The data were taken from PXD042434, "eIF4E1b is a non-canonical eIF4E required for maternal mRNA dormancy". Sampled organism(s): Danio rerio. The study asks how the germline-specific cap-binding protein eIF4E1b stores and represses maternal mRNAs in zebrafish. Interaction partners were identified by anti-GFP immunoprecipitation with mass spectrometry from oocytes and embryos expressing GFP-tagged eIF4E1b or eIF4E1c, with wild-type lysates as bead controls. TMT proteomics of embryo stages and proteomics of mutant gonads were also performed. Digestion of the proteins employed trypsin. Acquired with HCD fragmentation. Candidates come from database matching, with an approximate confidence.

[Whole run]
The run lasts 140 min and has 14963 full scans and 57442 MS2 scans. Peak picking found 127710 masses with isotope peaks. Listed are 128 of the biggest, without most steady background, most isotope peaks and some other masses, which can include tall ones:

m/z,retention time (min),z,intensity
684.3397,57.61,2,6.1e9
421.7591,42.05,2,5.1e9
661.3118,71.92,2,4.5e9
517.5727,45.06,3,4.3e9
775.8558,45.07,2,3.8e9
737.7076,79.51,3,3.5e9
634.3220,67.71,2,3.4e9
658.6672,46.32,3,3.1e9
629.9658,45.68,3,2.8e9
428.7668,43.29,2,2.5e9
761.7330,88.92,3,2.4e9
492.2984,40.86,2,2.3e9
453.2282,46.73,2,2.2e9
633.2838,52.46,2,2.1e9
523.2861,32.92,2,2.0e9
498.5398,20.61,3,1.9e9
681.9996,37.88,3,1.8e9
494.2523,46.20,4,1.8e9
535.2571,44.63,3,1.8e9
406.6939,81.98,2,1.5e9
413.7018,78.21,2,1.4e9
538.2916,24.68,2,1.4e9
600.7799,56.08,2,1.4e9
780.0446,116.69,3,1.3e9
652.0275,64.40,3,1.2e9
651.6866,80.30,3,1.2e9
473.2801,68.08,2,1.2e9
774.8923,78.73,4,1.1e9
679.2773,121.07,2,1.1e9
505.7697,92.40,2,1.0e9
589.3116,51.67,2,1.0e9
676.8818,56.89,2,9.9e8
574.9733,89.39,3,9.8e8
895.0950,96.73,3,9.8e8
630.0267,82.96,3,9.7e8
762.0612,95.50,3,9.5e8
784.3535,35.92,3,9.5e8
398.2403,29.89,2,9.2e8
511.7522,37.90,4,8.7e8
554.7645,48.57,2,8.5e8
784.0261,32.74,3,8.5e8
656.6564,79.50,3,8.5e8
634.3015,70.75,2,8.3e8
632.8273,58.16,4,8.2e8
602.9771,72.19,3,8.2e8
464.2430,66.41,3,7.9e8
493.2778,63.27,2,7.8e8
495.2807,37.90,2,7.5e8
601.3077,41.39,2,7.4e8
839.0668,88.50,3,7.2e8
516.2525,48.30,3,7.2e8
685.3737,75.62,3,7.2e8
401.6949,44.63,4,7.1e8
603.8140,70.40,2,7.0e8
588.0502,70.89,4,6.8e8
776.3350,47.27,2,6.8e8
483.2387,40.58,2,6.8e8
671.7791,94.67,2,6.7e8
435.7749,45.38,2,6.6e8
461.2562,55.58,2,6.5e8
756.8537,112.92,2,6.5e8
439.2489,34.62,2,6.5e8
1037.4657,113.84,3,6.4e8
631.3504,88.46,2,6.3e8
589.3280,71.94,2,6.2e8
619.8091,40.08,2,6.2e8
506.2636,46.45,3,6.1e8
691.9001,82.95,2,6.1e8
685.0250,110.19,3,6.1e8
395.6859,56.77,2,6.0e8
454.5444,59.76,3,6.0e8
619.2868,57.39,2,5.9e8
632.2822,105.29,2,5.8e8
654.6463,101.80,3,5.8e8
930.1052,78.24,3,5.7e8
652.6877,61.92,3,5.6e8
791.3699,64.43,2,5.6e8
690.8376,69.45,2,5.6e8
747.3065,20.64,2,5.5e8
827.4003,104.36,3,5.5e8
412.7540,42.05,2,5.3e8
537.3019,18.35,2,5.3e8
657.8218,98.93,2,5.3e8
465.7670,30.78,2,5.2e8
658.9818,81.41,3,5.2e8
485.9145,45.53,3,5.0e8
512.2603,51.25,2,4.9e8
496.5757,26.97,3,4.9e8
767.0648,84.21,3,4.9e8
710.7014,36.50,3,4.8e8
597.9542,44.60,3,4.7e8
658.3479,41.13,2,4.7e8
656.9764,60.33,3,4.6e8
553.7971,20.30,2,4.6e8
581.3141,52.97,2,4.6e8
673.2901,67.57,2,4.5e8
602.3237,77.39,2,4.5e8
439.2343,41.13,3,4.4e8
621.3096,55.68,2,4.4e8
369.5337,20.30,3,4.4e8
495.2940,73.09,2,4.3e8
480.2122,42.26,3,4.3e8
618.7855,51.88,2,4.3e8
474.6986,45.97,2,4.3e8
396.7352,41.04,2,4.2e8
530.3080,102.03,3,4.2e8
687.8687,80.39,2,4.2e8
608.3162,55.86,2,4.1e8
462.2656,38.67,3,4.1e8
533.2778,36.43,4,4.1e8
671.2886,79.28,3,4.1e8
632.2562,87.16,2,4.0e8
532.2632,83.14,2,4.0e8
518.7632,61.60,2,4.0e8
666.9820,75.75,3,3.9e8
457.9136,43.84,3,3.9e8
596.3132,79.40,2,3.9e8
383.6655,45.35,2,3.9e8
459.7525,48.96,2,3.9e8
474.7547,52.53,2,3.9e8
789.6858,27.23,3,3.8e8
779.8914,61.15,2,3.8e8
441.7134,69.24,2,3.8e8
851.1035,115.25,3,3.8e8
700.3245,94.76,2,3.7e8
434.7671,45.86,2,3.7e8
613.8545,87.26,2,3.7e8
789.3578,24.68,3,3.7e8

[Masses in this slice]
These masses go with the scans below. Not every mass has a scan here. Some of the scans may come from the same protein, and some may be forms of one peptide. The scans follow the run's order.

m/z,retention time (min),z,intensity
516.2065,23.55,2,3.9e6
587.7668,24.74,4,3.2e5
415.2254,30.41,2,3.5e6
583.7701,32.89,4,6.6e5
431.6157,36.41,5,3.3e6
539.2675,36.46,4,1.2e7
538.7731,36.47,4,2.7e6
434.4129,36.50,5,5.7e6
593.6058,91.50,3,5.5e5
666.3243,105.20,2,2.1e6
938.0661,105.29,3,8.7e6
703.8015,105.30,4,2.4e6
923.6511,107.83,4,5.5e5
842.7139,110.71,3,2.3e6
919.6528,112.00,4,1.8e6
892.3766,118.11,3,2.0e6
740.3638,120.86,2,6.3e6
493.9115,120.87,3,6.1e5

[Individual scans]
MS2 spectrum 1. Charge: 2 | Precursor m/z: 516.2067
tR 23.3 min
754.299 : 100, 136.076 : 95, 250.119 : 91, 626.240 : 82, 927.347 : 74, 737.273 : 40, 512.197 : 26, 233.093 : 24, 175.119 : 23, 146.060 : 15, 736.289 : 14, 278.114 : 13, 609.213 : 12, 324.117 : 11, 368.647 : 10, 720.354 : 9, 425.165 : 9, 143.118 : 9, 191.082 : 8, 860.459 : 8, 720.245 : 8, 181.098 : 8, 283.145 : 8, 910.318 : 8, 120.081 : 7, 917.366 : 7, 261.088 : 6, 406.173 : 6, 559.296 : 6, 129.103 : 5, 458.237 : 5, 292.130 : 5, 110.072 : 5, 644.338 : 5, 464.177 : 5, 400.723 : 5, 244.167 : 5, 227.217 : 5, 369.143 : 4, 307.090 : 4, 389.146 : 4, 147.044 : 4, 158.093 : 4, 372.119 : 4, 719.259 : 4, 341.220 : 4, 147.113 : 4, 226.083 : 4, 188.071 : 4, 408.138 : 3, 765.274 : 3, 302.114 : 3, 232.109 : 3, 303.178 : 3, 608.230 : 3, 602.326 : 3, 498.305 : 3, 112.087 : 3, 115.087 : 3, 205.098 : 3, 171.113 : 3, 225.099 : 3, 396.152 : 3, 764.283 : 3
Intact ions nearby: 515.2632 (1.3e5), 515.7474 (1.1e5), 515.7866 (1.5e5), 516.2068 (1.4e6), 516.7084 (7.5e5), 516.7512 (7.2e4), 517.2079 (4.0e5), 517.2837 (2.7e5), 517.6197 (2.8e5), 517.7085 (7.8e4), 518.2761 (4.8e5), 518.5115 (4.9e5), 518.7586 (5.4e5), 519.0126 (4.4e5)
Possible peptides:
* NYQNSTC[+45.9877]R | 90%
Source protein: Protease 1 (P15636, Achromobacter lyticus), a common contaminant
Marked peaks: 175.119 = y1 +R, 324.117 = y2 +C[+45.9877], 425.165 = y3 +T, 512.197 = y4 +S, 626.240 = y5 +N, 754.299 = y6 +Q, 917.366 = y7 +Y, 278.114 = b2 +NY, 406.173 = b3 +Q, 158.093 = y1-NH3, 307.090 = y2-NH3, 408.138 = y3-NH3, 608.230 = y5-H2O, 609.213 = y5-NH3, 736.289 = y6-H2O, 737.273 = y6-NH3, 368.647 = y6-H2O++, 369.143 = y6-NH3++, 261.088 = b2-NH3, 389.146 = b3-NH3, 250.119 = a2, 292.130 = int YQ, 112.087 = imm. R-NH3, 136.076 = imm. Y

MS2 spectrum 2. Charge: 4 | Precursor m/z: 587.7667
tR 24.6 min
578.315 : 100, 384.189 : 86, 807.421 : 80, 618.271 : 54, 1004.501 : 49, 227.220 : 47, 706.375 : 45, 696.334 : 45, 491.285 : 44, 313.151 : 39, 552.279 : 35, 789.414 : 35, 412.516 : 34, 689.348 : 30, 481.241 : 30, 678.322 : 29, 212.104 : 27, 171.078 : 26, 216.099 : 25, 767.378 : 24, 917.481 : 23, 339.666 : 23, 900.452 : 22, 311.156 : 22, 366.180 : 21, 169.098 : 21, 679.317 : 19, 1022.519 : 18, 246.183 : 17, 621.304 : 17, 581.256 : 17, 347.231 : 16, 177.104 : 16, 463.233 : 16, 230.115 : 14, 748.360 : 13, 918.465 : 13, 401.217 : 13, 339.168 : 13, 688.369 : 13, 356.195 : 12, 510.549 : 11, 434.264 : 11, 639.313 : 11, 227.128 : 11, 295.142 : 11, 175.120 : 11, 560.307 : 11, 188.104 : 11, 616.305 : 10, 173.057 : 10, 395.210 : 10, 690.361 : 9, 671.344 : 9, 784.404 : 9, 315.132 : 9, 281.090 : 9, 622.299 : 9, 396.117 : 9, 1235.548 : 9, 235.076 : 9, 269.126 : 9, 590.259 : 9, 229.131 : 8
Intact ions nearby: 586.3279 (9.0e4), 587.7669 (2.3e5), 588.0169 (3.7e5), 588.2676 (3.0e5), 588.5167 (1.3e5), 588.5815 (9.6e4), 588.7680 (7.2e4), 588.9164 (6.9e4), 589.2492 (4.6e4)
Possible peptides: no peptide assigned

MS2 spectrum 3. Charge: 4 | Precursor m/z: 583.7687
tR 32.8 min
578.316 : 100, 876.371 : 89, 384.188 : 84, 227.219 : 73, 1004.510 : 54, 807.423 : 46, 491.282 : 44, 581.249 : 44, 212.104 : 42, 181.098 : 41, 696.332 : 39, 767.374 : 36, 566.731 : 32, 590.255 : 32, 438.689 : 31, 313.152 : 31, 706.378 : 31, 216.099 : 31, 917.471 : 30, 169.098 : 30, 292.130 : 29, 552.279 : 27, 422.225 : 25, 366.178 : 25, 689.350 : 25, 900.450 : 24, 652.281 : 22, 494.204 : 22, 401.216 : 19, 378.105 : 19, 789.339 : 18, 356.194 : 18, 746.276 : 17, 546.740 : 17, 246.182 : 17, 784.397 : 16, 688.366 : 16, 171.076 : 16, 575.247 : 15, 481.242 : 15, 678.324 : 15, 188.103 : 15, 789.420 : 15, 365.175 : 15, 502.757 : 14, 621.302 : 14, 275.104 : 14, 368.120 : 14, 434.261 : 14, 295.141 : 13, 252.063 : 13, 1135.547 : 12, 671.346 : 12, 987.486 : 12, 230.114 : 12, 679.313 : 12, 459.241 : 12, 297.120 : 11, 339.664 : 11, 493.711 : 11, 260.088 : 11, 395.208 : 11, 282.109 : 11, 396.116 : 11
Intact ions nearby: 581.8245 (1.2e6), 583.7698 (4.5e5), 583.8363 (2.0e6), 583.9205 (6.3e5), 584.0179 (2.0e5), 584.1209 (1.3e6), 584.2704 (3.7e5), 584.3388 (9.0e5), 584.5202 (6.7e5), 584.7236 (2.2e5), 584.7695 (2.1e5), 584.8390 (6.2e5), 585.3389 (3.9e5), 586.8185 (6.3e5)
Possible peptides:
* APNTPASGANGDGSMSQT[Dehydrated]QSGSTVK | 75%
* APNTPASGANGDGSMS[Dehydrated]QTQSGSTVK | 5%
Source protein: Protease 1 (P15636, Achromobacter lyticus), a common contaminant
Marked peaks for the leading candidate: 246.182 = y2 +VK, 434.261 = y4 +ST, 491.282 = y5 +G, 578.316 = y6 +S, 706.378 = y7 +Q, 789.420 = y8 +T[Dehydrated], 395.208 = y8++, 917.471 = y9 +Q, 459.241 = y9++, 1004.510 = y10 +S, 502.757 = y10++, 1135.547 = y11 +M, 169.098 = b2 +AP, 384.188 = b4 +NT, 481.242 = b5 +P, 552.279 = b6 +A, 696.332 = b8 +SG, 767.374 = b9 +A, 688.366 = y7-H2O, 689.350 = y7-NH3, 900.450 = y9-NH3, 987.486 = y10-NH3, 366.178 = b4-H2O, 621.302 = b7-H2O, 678.324 = b8-H2O, 679.313 = b8-NH3, 356.194 = a4, 188.103 = int NT-CO, 212.104 = int PN, 216.099 = int NT, 260.088 = int DGS, 295.141 = int PNT-H2O, 313.152 = int PNT

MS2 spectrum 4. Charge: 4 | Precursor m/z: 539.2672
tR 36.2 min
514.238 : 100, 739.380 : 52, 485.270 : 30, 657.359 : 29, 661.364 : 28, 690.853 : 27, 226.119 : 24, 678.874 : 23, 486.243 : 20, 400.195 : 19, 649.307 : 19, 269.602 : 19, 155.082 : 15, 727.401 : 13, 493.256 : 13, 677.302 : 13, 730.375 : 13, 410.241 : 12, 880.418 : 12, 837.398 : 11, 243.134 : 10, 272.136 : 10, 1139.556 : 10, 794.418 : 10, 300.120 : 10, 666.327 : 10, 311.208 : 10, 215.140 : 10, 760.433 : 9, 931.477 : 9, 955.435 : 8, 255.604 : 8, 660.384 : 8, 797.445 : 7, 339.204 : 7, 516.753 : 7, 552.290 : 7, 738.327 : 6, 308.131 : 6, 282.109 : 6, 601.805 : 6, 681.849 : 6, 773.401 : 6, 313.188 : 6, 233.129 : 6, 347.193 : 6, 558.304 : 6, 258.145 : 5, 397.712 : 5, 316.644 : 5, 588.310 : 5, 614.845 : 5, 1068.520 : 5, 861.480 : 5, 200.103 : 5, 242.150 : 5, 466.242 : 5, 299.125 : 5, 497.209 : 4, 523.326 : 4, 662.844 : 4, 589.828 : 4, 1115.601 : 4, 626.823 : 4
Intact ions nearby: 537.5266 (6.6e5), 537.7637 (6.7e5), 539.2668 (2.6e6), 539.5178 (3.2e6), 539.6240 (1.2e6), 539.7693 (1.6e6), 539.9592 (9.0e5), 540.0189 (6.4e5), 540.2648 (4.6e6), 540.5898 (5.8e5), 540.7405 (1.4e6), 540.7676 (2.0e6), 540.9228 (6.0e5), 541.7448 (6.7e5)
Possible peptides: no peptide assigned

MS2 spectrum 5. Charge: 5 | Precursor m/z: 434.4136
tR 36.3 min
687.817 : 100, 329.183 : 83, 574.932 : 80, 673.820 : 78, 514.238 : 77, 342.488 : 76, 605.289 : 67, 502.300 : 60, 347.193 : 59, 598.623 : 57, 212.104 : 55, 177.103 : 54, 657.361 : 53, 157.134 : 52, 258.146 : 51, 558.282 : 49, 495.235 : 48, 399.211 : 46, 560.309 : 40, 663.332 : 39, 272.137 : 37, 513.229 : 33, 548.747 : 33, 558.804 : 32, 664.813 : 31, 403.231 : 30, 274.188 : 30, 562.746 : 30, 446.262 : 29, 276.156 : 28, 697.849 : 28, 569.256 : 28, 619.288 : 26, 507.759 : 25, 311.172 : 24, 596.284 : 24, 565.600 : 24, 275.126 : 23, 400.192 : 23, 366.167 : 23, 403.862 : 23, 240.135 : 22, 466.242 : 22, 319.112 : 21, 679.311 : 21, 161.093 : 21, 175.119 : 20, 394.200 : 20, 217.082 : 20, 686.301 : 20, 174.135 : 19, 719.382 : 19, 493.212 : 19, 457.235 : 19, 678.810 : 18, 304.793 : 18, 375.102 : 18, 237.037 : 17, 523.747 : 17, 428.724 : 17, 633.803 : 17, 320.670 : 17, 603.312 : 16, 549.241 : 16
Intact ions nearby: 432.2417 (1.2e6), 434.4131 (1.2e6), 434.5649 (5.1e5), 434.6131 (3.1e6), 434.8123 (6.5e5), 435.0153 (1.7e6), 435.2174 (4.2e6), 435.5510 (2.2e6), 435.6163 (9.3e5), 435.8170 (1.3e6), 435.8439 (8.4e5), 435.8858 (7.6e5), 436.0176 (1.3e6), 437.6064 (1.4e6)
Possible peptides: unknown

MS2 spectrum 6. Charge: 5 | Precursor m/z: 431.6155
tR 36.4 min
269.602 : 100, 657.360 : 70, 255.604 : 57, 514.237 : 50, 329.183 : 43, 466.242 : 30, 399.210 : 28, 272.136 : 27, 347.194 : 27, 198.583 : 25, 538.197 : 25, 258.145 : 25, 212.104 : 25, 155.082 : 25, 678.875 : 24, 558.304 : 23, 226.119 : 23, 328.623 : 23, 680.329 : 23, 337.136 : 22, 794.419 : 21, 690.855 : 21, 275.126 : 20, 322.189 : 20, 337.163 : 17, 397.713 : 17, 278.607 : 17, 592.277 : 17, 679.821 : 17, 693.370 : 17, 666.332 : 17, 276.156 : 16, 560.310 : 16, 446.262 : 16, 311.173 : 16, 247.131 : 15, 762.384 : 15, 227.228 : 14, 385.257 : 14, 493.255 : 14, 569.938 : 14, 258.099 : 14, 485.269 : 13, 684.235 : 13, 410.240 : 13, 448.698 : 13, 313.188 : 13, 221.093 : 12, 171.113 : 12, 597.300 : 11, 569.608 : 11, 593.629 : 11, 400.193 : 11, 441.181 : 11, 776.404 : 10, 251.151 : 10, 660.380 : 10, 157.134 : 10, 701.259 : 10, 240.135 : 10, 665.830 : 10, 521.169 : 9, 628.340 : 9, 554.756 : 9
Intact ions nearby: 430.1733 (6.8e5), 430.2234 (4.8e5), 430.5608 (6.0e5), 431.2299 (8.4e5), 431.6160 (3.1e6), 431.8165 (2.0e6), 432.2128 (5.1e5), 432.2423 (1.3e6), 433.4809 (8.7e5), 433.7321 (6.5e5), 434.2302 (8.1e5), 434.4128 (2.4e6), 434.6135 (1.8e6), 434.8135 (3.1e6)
Possible peptides: not identified

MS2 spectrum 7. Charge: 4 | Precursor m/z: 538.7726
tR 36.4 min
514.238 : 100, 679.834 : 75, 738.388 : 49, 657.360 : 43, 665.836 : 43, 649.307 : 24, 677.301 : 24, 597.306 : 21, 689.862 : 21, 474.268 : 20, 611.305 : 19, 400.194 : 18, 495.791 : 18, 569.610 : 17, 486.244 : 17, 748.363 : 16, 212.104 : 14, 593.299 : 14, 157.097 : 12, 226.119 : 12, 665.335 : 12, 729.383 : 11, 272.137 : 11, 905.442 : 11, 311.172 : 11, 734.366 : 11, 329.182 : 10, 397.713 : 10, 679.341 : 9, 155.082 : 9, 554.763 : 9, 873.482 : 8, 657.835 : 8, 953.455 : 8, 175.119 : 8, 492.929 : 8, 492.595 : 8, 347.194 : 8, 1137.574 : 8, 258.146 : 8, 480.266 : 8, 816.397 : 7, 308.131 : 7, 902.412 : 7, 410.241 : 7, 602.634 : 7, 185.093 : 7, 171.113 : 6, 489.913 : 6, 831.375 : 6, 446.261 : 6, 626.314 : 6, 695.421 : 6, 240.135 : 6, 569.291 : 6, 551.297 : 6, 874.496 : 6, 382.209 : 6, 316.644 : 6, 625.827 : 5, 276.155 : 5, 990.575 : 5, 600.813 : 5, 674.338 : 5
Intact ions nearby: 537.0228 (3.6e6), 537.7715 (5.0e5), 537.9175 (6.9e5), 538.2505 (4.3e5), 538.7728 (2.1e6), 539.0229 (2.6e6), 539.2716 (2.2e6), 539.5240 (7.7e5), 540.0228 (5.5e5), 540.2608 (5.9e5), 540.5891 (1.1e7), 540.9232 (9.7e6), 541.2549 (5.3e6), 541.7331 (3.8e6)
Possible peptides: not identified

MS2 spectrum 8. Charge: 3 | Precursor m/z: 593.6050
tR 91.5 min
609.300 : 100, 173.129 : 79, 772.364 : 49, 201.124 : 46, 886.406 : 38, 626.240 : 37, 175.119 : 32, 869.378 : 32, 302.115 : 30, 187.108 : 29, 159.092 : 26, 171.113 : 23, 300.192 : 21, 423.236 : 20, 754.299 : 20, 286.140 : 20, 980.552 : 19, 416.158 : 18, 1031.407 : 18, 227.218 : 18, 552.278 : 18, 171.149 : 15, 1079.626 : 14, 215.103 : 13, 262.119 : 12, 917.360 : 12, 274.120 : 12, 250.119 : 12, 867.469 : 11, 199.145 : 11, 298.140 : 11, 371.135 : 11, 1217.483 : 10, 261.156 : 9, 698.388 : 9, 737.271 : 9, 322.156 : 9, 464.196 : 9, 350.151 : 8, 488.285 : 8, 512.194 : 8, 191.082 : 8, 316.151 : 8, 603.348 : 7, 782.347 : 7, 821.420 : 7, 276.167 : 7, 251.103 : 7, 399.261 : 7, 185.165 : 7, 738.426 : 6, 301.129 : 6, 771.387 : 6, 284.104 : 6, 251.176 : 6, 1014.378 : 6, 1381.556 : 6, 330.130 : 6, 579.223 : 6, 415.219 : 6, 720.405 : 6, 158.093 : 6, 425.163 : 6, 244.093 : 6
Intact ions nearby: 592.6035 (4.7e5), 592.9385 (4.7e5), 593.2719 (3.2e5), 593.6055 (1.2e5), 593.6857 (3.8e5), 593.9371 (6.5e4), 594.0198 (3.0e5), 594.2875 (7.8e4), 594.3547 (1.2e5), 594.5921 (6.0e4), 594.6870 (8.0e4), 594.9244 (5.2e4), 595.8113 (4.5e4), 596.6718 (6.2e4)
Against scan 1, the neutral mass is about 747.39 Da heavier. The peaks in common include that scan's y1, y3, y4, y5, y6 and y7.
Possible peptides:
* SIVVYWNYQNSTC[+45.9877]R | 90%
Source protein: Protease 1 (P15636, Achromobacter lyticus), a common contaminant
Marked peaks: 175.119 = y1 +R, 425.163 = y3 +TC[+45.9877], 512.194 = y4 +S, 626.240 = y5 +N, 754.299 = y6 +Q, 917.360 = y7 +Y, 1031.407 = y8 +N, 1217.483 = y9 +W, 201.124 = b2 +SI, 300.192 = b3 +V, 399.261 = b4 +V, 158.093 = y1-NH3, 737.271 = y6-NH3, 1014.378 = y8-NH3, 173.129 = a2, 464.196 = int YWN, 159.092 = imm. W

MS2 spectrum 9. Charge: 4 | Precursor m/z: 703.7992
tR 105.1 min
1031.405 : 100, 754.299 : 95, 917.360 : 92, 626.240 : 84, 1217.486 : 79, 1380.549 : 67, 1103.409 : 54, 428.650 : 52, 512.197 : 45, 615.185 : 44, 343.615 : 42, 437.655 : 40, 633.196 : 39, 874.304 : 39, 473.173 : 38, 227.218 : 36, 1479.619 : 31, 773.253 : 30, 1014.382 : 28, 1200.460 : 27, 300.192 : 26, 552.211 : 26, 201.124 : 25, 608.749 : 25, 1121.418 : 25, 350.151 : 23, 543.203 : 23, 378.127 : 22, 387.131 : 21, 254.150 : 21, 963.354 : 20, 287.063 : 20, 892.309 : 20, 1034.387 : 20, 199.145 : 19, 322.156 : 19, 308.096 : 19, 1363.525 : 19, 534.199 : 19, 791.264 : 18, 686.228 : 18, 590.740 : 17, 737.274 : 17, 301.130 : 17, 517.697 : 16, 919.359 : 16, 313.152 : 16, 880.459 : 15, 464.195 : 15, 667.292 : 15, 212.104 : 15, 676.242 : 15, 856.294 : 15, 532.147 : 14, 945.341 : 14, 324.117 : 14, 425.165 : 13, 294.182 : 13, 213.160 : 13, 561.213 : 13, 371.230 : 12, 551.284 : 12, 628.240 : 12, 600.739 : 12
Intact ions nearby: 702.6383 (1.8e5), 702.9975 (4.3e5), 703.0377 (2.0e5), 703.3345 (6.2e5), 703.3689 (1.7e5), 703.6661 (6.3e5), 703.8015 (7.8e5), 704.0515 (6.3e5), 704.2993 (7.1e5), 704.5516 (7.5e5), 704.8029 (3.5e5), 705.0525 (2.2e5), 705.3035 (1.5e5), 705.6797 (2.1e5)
Compared with scan 8, the neutral mass is about 1033.37 Da heavier. The peaks in common include that scan's y3, y4, y5, y6, y7, y8 and y9.
Possible peptides:
* HC[+45.9877]GMGTASTAASIVVYWNYQNSTC[+45.9877]R | 90%
Source protein: Protease 1 (P15636, Achromobacter lyticus), a common contaminant
Marked peaks: 324.117 = y2 +C[+45.9877]R, 425.165 = y3 +T, 512.197 = y4 +S, 626.240 = y5 +N, 754.299 = y6 +Q, 917.360 = y7 +Y, 1031.405 = y8 +N, 1217.486 = y9 +W, 1380.549 = y10 +Y, 1479.619 = y11 +V, 287.063 = b2 +HC[+45.9877], 532.147 = b5 +GMG, 633.196 = b6 +T, 791.264 = b8 +AS, 892.309 = b9 +T, 963.354 = b10 +A, 1034.387 = b11 +A, 517.697 = b11++, 1121.418 = b12 +S, 561.213 = b12++, 667.292 = b14++ +IV, 737.274 = y6-NH3, 1014.382 = y8-NH3, 1200.460 = y9-NH3, 600.739 = y9-NH3++, 1363.525 = y10-NH3, 615.185 = b6-H2O, 308.096 = b6-H2O++, 686.228 = b7-H2O, 343.615 = b7-H2O++, 773.253 = b8-H2O, 387.131 = b8-H2O++, 874.304 = b9-H2O, 437.655 = b9-H2O++, 945.341 = b10-H2O, 473.173 = b10-H2O++, 1103.409 = b12-H2O, 552.211 = b12-H2O++, 608.749 = b13-H2O++, 199.145 = int VV, 201.124 = int SI, 213.160 = int IV, 300.192 = int SIV, 301.130 = int WN, 322.156 = int YW-CO, 350.151 = int YW, 371.230 = int ASIV, 464.195 = int YWN

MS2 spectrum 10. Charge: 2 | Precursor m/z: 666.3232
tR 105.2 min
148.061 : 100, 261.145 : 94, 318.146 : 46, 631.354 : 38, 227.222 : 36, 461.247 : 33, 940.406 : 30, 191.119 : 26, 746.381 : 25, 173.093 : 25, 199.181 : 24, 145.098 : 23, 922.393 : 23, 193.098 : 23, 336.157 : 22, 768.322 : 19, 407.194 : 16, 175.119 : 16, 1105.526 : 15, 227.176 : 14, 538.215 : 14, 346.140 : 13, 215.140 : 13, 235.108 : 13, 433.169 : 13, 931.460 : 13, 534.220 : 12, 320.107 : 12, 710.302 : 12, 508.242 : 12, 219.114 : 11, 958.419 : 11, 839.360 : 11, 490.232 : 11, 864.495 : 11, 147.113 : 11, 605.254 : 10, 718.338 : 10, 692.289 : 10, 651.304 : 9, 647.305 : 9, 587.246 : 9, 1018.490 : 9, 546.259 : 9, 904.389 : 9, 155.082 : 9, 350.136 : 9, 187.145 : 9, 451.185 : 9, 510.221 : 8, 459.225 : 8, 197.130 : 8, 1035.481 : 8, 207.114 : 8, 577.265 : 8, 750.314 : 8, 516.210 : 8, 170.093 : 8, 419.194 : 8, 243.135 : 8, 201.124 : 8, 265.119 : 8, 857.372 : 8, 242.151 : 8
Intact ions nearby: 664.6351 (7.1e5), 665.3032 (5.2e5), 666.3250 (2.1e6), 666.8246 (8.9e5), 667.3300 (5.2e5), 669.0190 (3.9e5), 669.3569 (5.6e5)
Possible peptides:
* ATYATSDFTLLE | 99%
Source protein: Protease 1 (P15636, Achromobacter lyticus), a common contaminant
Marked peaks: 148.061 = y1 +E, 261.145 = y2 +L, 173.093 = b2 +AT, 336.157 = b3 +Y, 407.194 = b4 +A, 508.242 = b5 +T, 710.302 = b7 +SD, 857.372 = b8 +F, 958.419 = b9 +T, 243.135 = y2-H2O, 155.082 = b2-H2O, 318.146 = b3-H2O, 490.232 = b5-H2O, 577.265 = b6-H2O, 692.289 = b7-H2O, 839.360 = b8-H2O, 940.406 = b9-H2O, 145.098 = a2, 187.145 = int TL-CO, 197.130 = int TL-H2O, 199.181 = int LL-CO, 207.114 = int YA-CO, 215.140 = int TL, 227.176 = int LL, 235.108 = int YA, 265.119 = int TY, 350.136 = int SDF, 451.185 = int TSDF

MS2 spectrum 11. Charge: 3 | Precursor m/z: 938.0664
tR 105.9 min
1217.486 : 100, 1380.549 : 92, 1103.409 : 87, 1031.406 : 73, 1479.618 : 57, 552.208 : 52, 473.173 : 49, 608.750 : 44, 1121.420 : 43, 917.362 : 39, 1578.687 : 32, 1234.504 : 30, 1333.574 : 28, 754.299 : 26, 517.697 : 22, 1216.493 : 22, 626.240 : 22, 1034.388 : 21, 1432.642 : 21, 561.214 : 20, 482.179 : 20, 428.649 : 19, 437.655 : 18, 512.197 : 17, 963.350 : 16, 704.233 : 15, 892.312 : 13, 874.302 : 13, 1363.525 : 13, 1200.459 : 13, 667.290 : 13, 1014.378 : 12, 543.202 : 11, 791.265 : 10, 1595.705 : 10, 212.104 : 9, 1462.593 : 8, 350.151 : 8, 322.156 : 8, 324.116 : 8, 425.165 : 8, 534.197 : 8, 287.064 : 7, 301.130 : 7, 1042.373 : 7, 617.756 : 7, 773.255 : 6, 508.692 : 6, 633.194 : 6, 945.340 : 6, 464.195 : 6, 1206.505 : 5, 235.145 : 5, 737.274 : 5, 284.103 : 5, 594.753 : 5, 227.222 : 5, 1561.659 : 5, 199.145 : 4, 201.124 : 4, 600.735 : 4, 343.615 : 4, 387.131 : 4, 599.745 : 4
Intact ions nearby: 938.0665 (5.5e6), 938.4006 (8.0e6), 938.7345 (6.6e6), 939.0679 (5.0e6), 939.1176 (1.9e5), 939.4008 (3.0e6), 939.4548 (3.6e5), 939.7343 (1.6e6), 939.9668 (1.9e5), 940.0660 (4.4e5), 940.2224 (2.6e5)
Same neutral mass as scan 9, in a different charge state. Recurring here: scan 9's y4, y5, y6, y7, y8, y9, y10 and y11.
Possible peptides:
* HC[+45.9877]GMGTASTAASIVVYWNYQNSTC[+45.9877]R | 90%
Source protein: Protease 1 (P15636, Achromobacter lyticus), a common contaminant
Marked peaks: 324.116 = y2 +C[+45.9877]R, 425.165 = y3 +T, 512.197 = y4 +S, 626.240 = y5 +N, 754.299 = y6 +Q, 917.362 = y7 +Y, 1031.406 = y8 +N, 1217.486 = y9 +W, 1380.549 = y10 +Y, 1479.618 = y11 +V, 1578.687 = y12 +V, 287.064 = b2 +HC[+45.9877], 633.194 = b6, 704.233 = b7 +A, 791.265 = b8 +S, 892.312 = b9 +T, 963.350 = b10 +A, 482.179 = b10++, 1034.388 = b11 +A, 517.697 = b11++, 1121.420 = b12 +S, 561.214 = b12++, 1234.504 = b13 +I, 617.756 = b13++, 1333.574 = b14 +V, 667.290 = b14++, 1432.642 = b15 +V, 1595.705 = b16 +Y, 737.274 = y6-NH3, 1014.378 = y8-NH3, 1200.459 = y9-NH3, 600.735 = y9-NH3++, 1363.525 = y10-NH3, 1462.593 = y11-NH3, 1561.659 = y12-NH3, 343.615 = b7-H2O++, 773.255 = b8-H2O, 387.131 = b8-H2O++, 874.302 = b9-H2O, 437.655 = b9-H2O++, 945.340 = b10-H2O, 473.173 = b10-H2O++, 508.692 = b11-H2O++, 1103.409 = b12-H2O, 552.208 = b12-H2O++, 1216.493 = b13-H2O, 608.750 = b13-H2O++, 1206.505 = a13, 199.145 = int VV, 201.124 = int SI, 301.130 = int WN, 322.156 = int YW-CO, 350.151 = int YW, 464.195 = int YWN

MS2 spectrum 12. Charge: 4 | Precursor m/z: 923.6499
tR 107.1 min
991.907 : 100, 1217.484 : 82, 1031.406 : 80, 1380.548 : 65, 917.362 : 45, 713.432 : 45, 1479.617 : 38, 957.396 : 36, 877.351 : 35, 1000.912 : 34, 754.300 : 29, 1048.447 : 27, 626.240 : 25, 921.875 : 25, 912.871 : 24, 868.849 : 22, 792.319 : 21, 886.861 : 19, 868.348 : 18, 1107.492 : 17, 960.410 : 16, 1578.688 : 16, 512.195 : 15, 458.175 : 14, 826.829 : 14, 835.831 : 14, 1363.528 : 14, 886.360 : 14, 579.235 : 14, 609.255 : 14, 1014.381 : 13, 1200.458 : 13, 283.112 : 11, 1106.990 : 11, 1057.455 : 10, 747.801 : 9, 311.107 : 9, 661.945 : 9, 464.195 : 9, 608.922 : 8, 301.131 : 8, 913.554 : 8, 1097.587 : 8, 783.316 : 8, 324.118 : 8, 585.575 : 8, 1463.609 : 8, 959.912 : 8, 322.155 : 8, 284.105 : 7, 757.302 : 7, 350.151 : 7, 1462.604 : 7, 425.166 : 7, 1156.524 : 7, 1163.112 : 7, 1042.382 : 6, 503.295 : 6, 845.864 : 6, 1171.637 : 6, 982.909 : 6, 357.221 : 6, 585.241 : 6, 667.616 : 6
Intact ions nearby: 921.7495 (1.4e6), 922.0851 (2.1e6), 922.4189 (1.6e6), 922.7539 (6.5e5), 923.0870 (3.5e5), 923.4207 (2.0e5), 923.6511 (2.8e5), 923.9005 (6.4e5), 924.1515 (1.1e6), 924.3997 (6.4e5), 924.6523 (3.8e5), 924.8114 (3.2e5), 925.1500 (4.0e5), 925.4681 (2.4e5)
Relative to scan 11, the neutral mass is about 879.39 Da heavier. Shared peaks include scan 11's y5, y6, y7, y8, y9, y10, y11 and y12. Moved by the same mass, divided by the ion's charge: scan 11's b10++ to 921.875 (b17++ here), b11++ to 957.396 (b18++ here), b12++ to 1000.912 (b19++ here), b13++ to 1057.455 (b20++ here), b14++ to 1106.990 (b21++ here).
Possible peptides:
* M[+15.9949]YFLTAHHC[+45.9877]GMGTASTAASIVVYWNYQNSTC[+45.9877]R | 90%
Source protein: Protease 1 (P15636, Achromobacter lyticus), a common contaminant
Marked peaks: 324.118 = y2 +C[+45.9877]R, 425.166 = y3 +T, 512.195 = y4 +S, 626.240 = y5 +N, 754.300 = y6 +Q, 917.362 = y7 +Y, 1031.406 = y8 +N, 1217.484 = y9 +W, 1380.548 = y10 +Y, 1479.617 = y11 +V, 1578.688 = y12 +V, 311.107 = b2 +M[+15.9949]Y, 458.175 = b3 +F, 792.319 = b14++, 835.831 = b15++ +S, 886.360 = b16++ +T, 921.875 = b17++ +A, 957.396 = b18++ +A, 1000.912 = b19++ +S, 667.616 = b19+++, 1057.455 = b20++ +I, 1106.990 = b21++ +V, 1156.524 = b22++ +V, 1014.381 = y8-NH3, 1200.458 = y9-NH3, 1363.528 = y10-NH3, 1462.604 = y11-NH3, 747.801 = b13-H2O++, 783.316 = b14-H2O++, 826.829 = b15-H2O++, 877.351 = b16-H2O++, 912.871 = b17-H2O++, 991.907 = b19-H2O++, 1048.447 = b20-H2O++, 283.112 = a2, 301.131 = int WN, 322.155 = int YW-CO, 350.151 = int YW, 464.195 = int YWN, 886.861 = b16++ M+1, 1107.492 = b21++ M+1, 1463.609 = y11-NH3 M+1

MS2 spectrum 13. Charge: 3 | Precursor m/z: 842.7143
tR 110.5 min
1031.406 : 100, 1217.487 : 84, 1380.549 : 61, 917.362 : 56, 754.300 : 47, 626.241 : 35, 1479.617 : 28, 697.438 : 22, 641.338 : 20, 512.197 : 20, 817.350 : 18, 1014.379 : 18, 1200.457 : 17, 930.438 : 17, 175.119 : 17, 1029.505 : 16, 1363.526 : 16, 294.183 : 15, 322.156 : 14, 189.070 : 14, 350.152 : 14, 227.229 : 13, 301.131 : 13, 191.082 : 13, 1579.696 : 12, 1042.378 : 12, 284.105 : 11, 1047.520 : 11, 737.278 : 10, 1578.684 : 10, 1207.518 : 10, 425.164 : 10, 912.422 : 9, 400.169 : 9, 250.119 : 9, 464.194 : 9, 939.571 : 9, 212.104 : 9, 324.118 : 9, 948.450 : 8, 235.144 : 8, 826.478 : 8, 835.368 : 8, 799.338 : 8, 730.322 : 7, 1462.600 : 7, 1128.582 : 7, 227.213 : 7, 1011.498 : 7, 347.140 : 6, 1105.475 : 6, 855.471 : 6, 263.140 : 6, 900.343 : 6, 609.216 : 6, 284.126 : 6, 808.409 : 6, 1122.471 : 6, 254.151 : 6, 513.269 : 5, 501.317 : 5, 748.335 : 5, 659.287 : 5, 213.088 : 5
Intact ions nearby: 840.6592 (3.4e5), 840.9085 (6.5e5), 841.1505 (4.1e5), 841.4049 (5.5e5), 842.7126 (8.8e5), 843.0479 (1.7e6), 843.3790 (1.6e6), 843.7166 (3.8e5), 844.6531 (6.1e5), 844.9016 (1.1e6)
Relative to scan 9, the neutral mass is about 286.05 Da lighter. Shared peaks include scan 9's y4, y5, y6, y7, y8, y9, y10 and y11. Shifted by that mass: that scan's b11 to 748.335 (b9 here), b12 to 835.368 (b10 here).
Possible peptides:
* GMGTASTAASIVVYWNYQNSTC[+45.9877]R | 90%
Source protein: Protease 1 (P15636, Achromobacter lyticus), a common contaminant
Marked peaks: 175.119 = y1 +R, 324.118 = y2 +C[+45.9877], 425.164 = y3 +T, 213.088 = y3++, 512.197 = y4 +S, 626.241 = y5 +N, 754.300 = y6 +Q, 917.362 = y7 +Y, 1031.406 = y8 +N, 1217.487 = y9 +W, 1380.549 = y10 +Y, 1479.617 = y11 +V, 1578.684 = y12 +V, 189.070 = b2 +GM, 347.140 = b4 +GT, 748.335 = b9, 835.368 = b10 +S, 948.450 = b11 +I, 1047.520 = b12 +V, 609.216 = y5-NH3, 737.278 = y6-NH3, 900.343 = y7-NH3, 1014.379 = y8-NH3, 1200.457 = y9-NH3, 1363.526 = y10-NH3, 1462.600 = y11-NH3, 400.169 = b5-H2O, 659.287 = b8-H2O, 730.322 = b9-H2O, 817.350 = b10-H2O, 930.438 = b11-H2O, 1029.505 = b12-H2O, 1128.582 = b13-H2O, 235.144 = int VY-CO, 263.140 = int VY, 301.131 = int WN, 322.156 = int YW-CO, 350.152 = int YW, 464.194 = int YWN, 1579.696 = y12 M+1

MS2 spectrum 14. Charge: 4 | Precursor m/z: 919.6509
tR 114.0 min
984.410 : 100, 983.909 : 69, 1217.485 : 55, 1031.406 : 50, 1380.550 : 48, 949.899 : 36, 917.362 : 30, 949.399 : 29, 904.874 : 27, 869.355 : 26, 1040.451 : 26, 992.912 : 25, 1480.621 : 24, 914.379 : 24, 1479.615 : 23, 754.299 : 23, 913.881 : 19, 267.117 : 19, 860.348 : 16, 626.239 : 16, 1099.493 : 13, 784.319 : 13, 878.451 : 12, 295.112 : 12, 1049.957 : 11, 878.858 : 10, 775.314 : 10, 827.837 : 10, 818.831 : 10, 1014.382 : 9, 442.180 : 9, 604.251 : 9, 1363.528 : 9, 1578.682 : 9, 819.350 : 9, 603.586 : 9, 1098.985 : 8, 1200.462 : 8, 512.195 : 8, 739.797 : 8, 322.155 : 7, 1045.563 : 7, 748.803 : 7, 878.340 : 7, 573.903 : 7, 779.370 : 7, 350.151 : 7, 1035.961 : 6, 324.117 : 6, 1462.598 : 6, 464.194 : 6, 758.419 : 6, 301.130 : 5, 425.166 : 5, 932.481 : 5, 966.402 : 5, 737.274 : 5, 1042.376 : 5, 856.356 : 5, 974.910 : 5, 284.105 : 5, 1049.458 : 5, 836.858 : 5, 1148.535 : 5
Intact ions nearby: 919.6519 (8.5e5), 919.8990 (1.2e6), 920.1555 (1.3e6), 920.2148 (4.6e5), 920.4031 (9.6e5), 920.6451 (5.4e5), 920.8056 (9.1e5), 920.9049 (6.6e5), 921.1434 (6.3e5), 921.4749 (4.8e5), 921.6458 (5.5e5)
Against scan 12, this peptide measures about 16.00 Da lighter. Recurring here: scan 12's y5, y6, y7, y8, y9, y10, y11 and y12. Shifted by that mass, divided by the ion's charge: that scan's b2 to 295.112, b3 to 442.180, b14++ to 784.319, b15++ to 827.837, b17++ to 913.881.
Possible peptides:
* MYFLTAHHC[+45.9877]GMGTASTAASIVVYWNYQNSTC[+45.9877]R | 90%
Source protein: Protease 1 (P15636, Achromobacter lyticus), a common contaminant
Marked peaks: 324.117 = y2 +C[+45.9877]R, 425.166 = y3 +T, 512.195 = y4 +S, 626.239 = y5 +N, 754.299 = y6 +Q, 917.362 = y7 +Y, 1031.406 = y8 +N, 1217.485 = y9 +W, 1380.550 = y10 +Y, 1479.615 = y11 +V, 1578.682 = y12 +V, 295.112 = b2 +MY, 442.180 = b3 +F, 604.251 = b10++, 748.803 = b13++ +MGT, 784.319 = b14++ +A, 827.837 = b15++ +S, 913.881 = b17++ +TA, 949.399 = b18++ +A, 992.912 = b19++ +S, 1049.458 = b20++ +I, 1098.985 = b21++ +V, 1148.535 = b22++ +V, 737.274 = y6-NH3, 1014.382 = y8-NH3, 1200.462 = y9-NH3, 1363.528 = y10-NH3, 1462.598 = y11-NH3, 739.797 = b13-H2O++, 775.314 = b14-H2O++, 818.831 = b15-H2O++, 869.355 = b16-H2O++, 904.874 = b17-H2O++, 983.909 = b19-H2O++, 1040.451 = b20-H2O++, 267.117 = a2, 301.130 = int WN, 322.155 = int YW-CO, 350.151 = int YW, 464.194 = int YWN, 914.379 = b17++ M+1, 949.899 = b18++ M+1, 984.410 = b19-H2O++ M+1, 1049.957 = b20++ M+1, 1099.493 = b21++ M+1, 1480.621 = y11 M+1

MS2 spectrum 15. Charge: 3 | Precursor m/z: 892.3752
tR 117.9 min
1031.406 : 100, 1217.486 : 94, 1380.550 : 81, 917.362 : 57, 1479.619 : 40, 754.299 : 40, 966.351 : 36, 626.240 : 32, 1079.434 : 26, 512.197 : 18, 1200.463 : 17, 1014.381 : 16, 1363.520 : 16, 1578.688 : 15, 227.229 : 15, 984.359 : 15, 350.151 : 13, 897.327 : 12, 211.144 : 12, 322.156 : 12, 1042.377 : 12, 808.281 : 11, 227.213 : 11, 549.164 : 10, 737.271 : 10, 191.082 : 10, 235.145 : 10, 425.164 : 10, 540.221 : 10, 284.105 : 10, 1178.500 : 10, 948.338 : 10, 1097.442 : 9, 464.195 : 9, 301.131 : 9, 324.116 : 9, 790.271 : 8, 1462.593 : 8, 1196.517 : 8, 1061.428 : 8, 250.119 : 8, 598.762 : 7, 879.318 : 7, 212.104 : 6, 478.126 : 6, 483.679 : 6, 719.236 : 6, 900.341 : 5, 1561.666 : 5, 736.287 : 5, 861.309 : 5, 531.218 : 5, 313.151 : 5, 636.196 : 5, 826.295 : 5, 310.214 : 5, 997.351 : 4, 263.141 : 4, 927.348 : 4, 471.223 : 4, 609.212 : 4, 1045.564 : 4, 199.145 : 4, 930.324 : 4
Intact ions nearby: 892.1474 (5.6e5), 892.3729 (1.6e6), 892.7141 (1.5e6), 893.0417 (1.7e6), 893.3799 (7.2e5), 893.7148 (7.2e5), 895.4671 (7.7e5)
Relative to scan 9, this peptide measures about 137.06 Da lighter. Recurring here: scan 9's y4, y5, y6, y7, y8, y9, y10 and y11. Moved by the same mass: scan 9's b10 to 826.295 (b9 here), b11 to 897.327 (b10 here), b12 to 984.359 (b11 here).
Possible peptides:
* C[+45.9877]GMGTASTAASIVVYWNYQNSTC[+45.9877]R | 90%
Source protein: Protease 1 (P15636, Achromobacter lyticus), a common contaminant
Marked peaks: 324.116 = y2 +C[+45.9877]R, 425.164 = y3 +T, 512.197 = y4 +S, 626.240 = y5 +N, 754.299 = y6 +Q, 917.362 = y7 +Y, 1031.406 = y8 +N, 1217.486 = y9 +W, 1380.550 = y10 +Y, 1479.619 = y11 +V, 1578.688 = y12 +V, 826.295 = b9, 897.327 = b10 +A, 984.359 = b11 +S, 1097.442 = b12 +I, 1196.517 = b13 +V, 609.212 = y5-NH3, 736.287 = y6-H2O, 737.271 = y6-NH3, 900.341 = y7-NH3, 1014.381 = y8-NH3, 1200.463 = y9-NH3, 1363.520 = y10-NH3, 1462.593 = y11-NH3, 1561.666 = y12-NH3, 478.126 = b5-H2O, 549.164 = b6-H2O, 636.196 = b7-H2O, 808.281 = b9-H2O, 879.318 = b10-H2O, 966.351 = b11-H2O, 1079.434 = b12-H2O, 1178.500 = b13-H2O, 199.145 = int VV, 235.145 = int VY-CO, 263.141 = int VY, 301.131 = int WN, 322.156 = int YW-CO, 350.151 = int YW, 464.195 = int YWN

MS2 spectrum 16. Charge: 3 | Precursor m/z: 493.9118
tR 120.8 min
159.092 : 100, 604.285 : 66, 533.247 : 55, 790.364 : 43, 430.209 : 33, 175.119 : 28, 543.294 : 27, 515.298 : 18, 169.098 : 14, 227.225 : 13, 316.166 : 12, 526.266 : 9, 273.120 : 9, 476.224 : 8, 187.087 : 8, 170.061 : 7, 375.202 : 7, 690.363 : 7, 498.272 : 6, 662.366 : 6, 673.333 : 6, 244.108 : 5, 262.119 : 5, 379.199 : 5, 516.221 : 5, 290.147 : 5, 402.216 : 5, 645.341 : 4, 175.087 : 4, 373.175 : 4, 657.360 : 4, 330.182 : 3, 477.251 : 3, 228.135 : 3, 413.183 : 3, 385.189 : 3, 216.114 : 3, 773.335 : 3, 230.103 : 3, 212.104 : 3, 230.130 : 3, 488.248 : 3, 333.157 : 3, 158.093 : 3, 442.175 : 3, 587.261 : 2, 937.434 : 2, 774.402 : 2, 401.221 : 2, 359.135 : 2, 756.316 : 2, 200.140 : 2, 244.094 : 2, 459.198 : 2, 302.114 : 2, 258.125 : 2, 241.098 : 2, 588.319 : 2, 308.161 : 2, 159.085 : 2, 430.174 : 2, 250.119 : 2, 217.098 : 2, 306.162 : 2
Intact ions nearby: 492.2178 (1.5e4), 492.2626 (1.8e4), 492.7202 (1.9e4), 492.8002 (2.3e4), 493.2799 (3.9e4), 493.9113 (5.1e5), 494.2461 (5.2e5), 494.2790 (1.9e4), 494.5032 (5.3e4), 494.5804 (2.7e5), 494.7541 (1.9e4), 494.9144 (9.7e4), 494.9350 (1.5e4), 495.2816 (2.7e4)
Possible peptides:
* PAFNLFWAGWDR | 99%
Source protein: Protease 1 (P15636, Achromobacter lyticus), a common contaminant
Marked peaks: 175.119 = y1 +R, 290.147 = y2 +D, 476.224 = y3 +W, 533.247 = y4 +G, 604.285 = y5 +A, 790.364 = y6 +W, 937.434 = y7 +F, 169.098 = b2 +PA, 316.166 = b3 +F, 430.209 = b4 +N, 543.294 = b5 +L, 690.363 = b6 +F, 158.093 = y1-NH3, 273.120 = y2-NH3, 459.198 = y3-NH3, 230.103 = y3-NH3++, 516.221 = y4-NH3, 258.125 = y4-H2O++, 587.261 = y5-NH3, 773.335 = y6-NH3, 413.183 = b4-NH3, 526.266 = b5-NH3, 673.333 = b6-NH3, 402.216 = a4, 515.298 = a5, 662.366 = a6, 200.140 = int NL-CO, 216.114 = int GW-CO, 228.135 = int NL, 244.108 = int GW, 262.119 = int FN, 302.114 = int WD, 333.157 = int AFN, 359.135 = int GWD, 375.202 = int FNL, 430.174 = int AGWD, 159.092 = imm. W

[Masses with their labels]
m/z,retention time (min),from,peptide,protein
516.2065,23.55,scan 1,NYQNSTC[+45.9877]R,"Protease 1 (P15636) of Achromobacter lyticus, a contaminant"
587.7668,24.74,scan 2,unknown,-
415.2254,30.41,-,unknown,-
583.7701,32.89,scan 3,APNTPASGANGDGSMSQT[Dehydrated]QSGSTVK (site uncertain),"Protease 1 (P15636) of Achromobacter lyticus, a contaminant"
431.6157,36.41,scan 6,unknown,-
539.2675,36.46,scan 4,unknown,-
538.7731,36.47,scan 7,unknown,-
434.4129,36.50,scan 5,unknown,-
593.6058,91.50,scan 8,SIVVYWNYQNSTC[+45.9877]R,"Protease 1 (P15636) of Achromobacter lyticus, a contaminant"
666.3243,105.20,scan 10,ATYATSDFTLLE,"Protease 1 (P15636) of Achromobacter lyticus, a contaminant"
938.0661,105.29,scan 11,HC[+45.9877]GMGTASTAASIVVYWNYQNSTC[+45.9877]R,"Protease 1 (P15636) of Achromobacter lyticus, a contaminant"
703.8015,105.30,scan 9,HC[+45.9877]GMGTASTAASIVVYWNYQNSTC[+45.9877]R,"Protease 1 (P15636) of Achromobacter lyticus, a contaminant"
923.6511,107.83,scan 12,M[+15.9949]YFLTAHHC[+45.9877]GMGTASTAASIVVYWNYQNSTC[+45.9877]R,"Protease 1 (P15636) of Achromobacter lyticus, a contaminant"
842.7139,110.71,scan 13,GMGTASTAASIVVYWNYQNSTC[+45.9877]R,"Protease 1 (P15636) of Achromobacter lyticus, a contaminant"
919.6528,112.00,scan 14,MYFLTAHHC[+45.9877]GMGTASTAASIVVYWNYQNSTC[+45.9877]R,"Protease 1 (P15636) of Achromobacter lyticus, a contaminant"
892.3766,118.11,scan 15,C[+45.9877]GMGTASTAASIVVYWNYQNSTC[+45.9877]R,"Protease 1 (P15636) of Achromobacter lyticus, a contaminant"
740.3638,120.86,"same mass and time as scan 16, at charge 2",PAFNLFWAGWDR,"Protease 1 (P15636) of Achromobacter lyticus, a contaminant"
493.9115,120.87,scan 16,PAFNLFWAGWDR,"Protease 1 (P15636) of Achromobacter lyticus, a contaminant"

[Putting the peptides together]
- Scans 1, 3, 8, 9, 10, 11, 12, 13, 14, 15 and 16: 9 peptides of Protease 1 (P15636, Achromobacter lyticus), a common contaminant. These scans cover residues 255-323 and 330-341 of its 653 residues.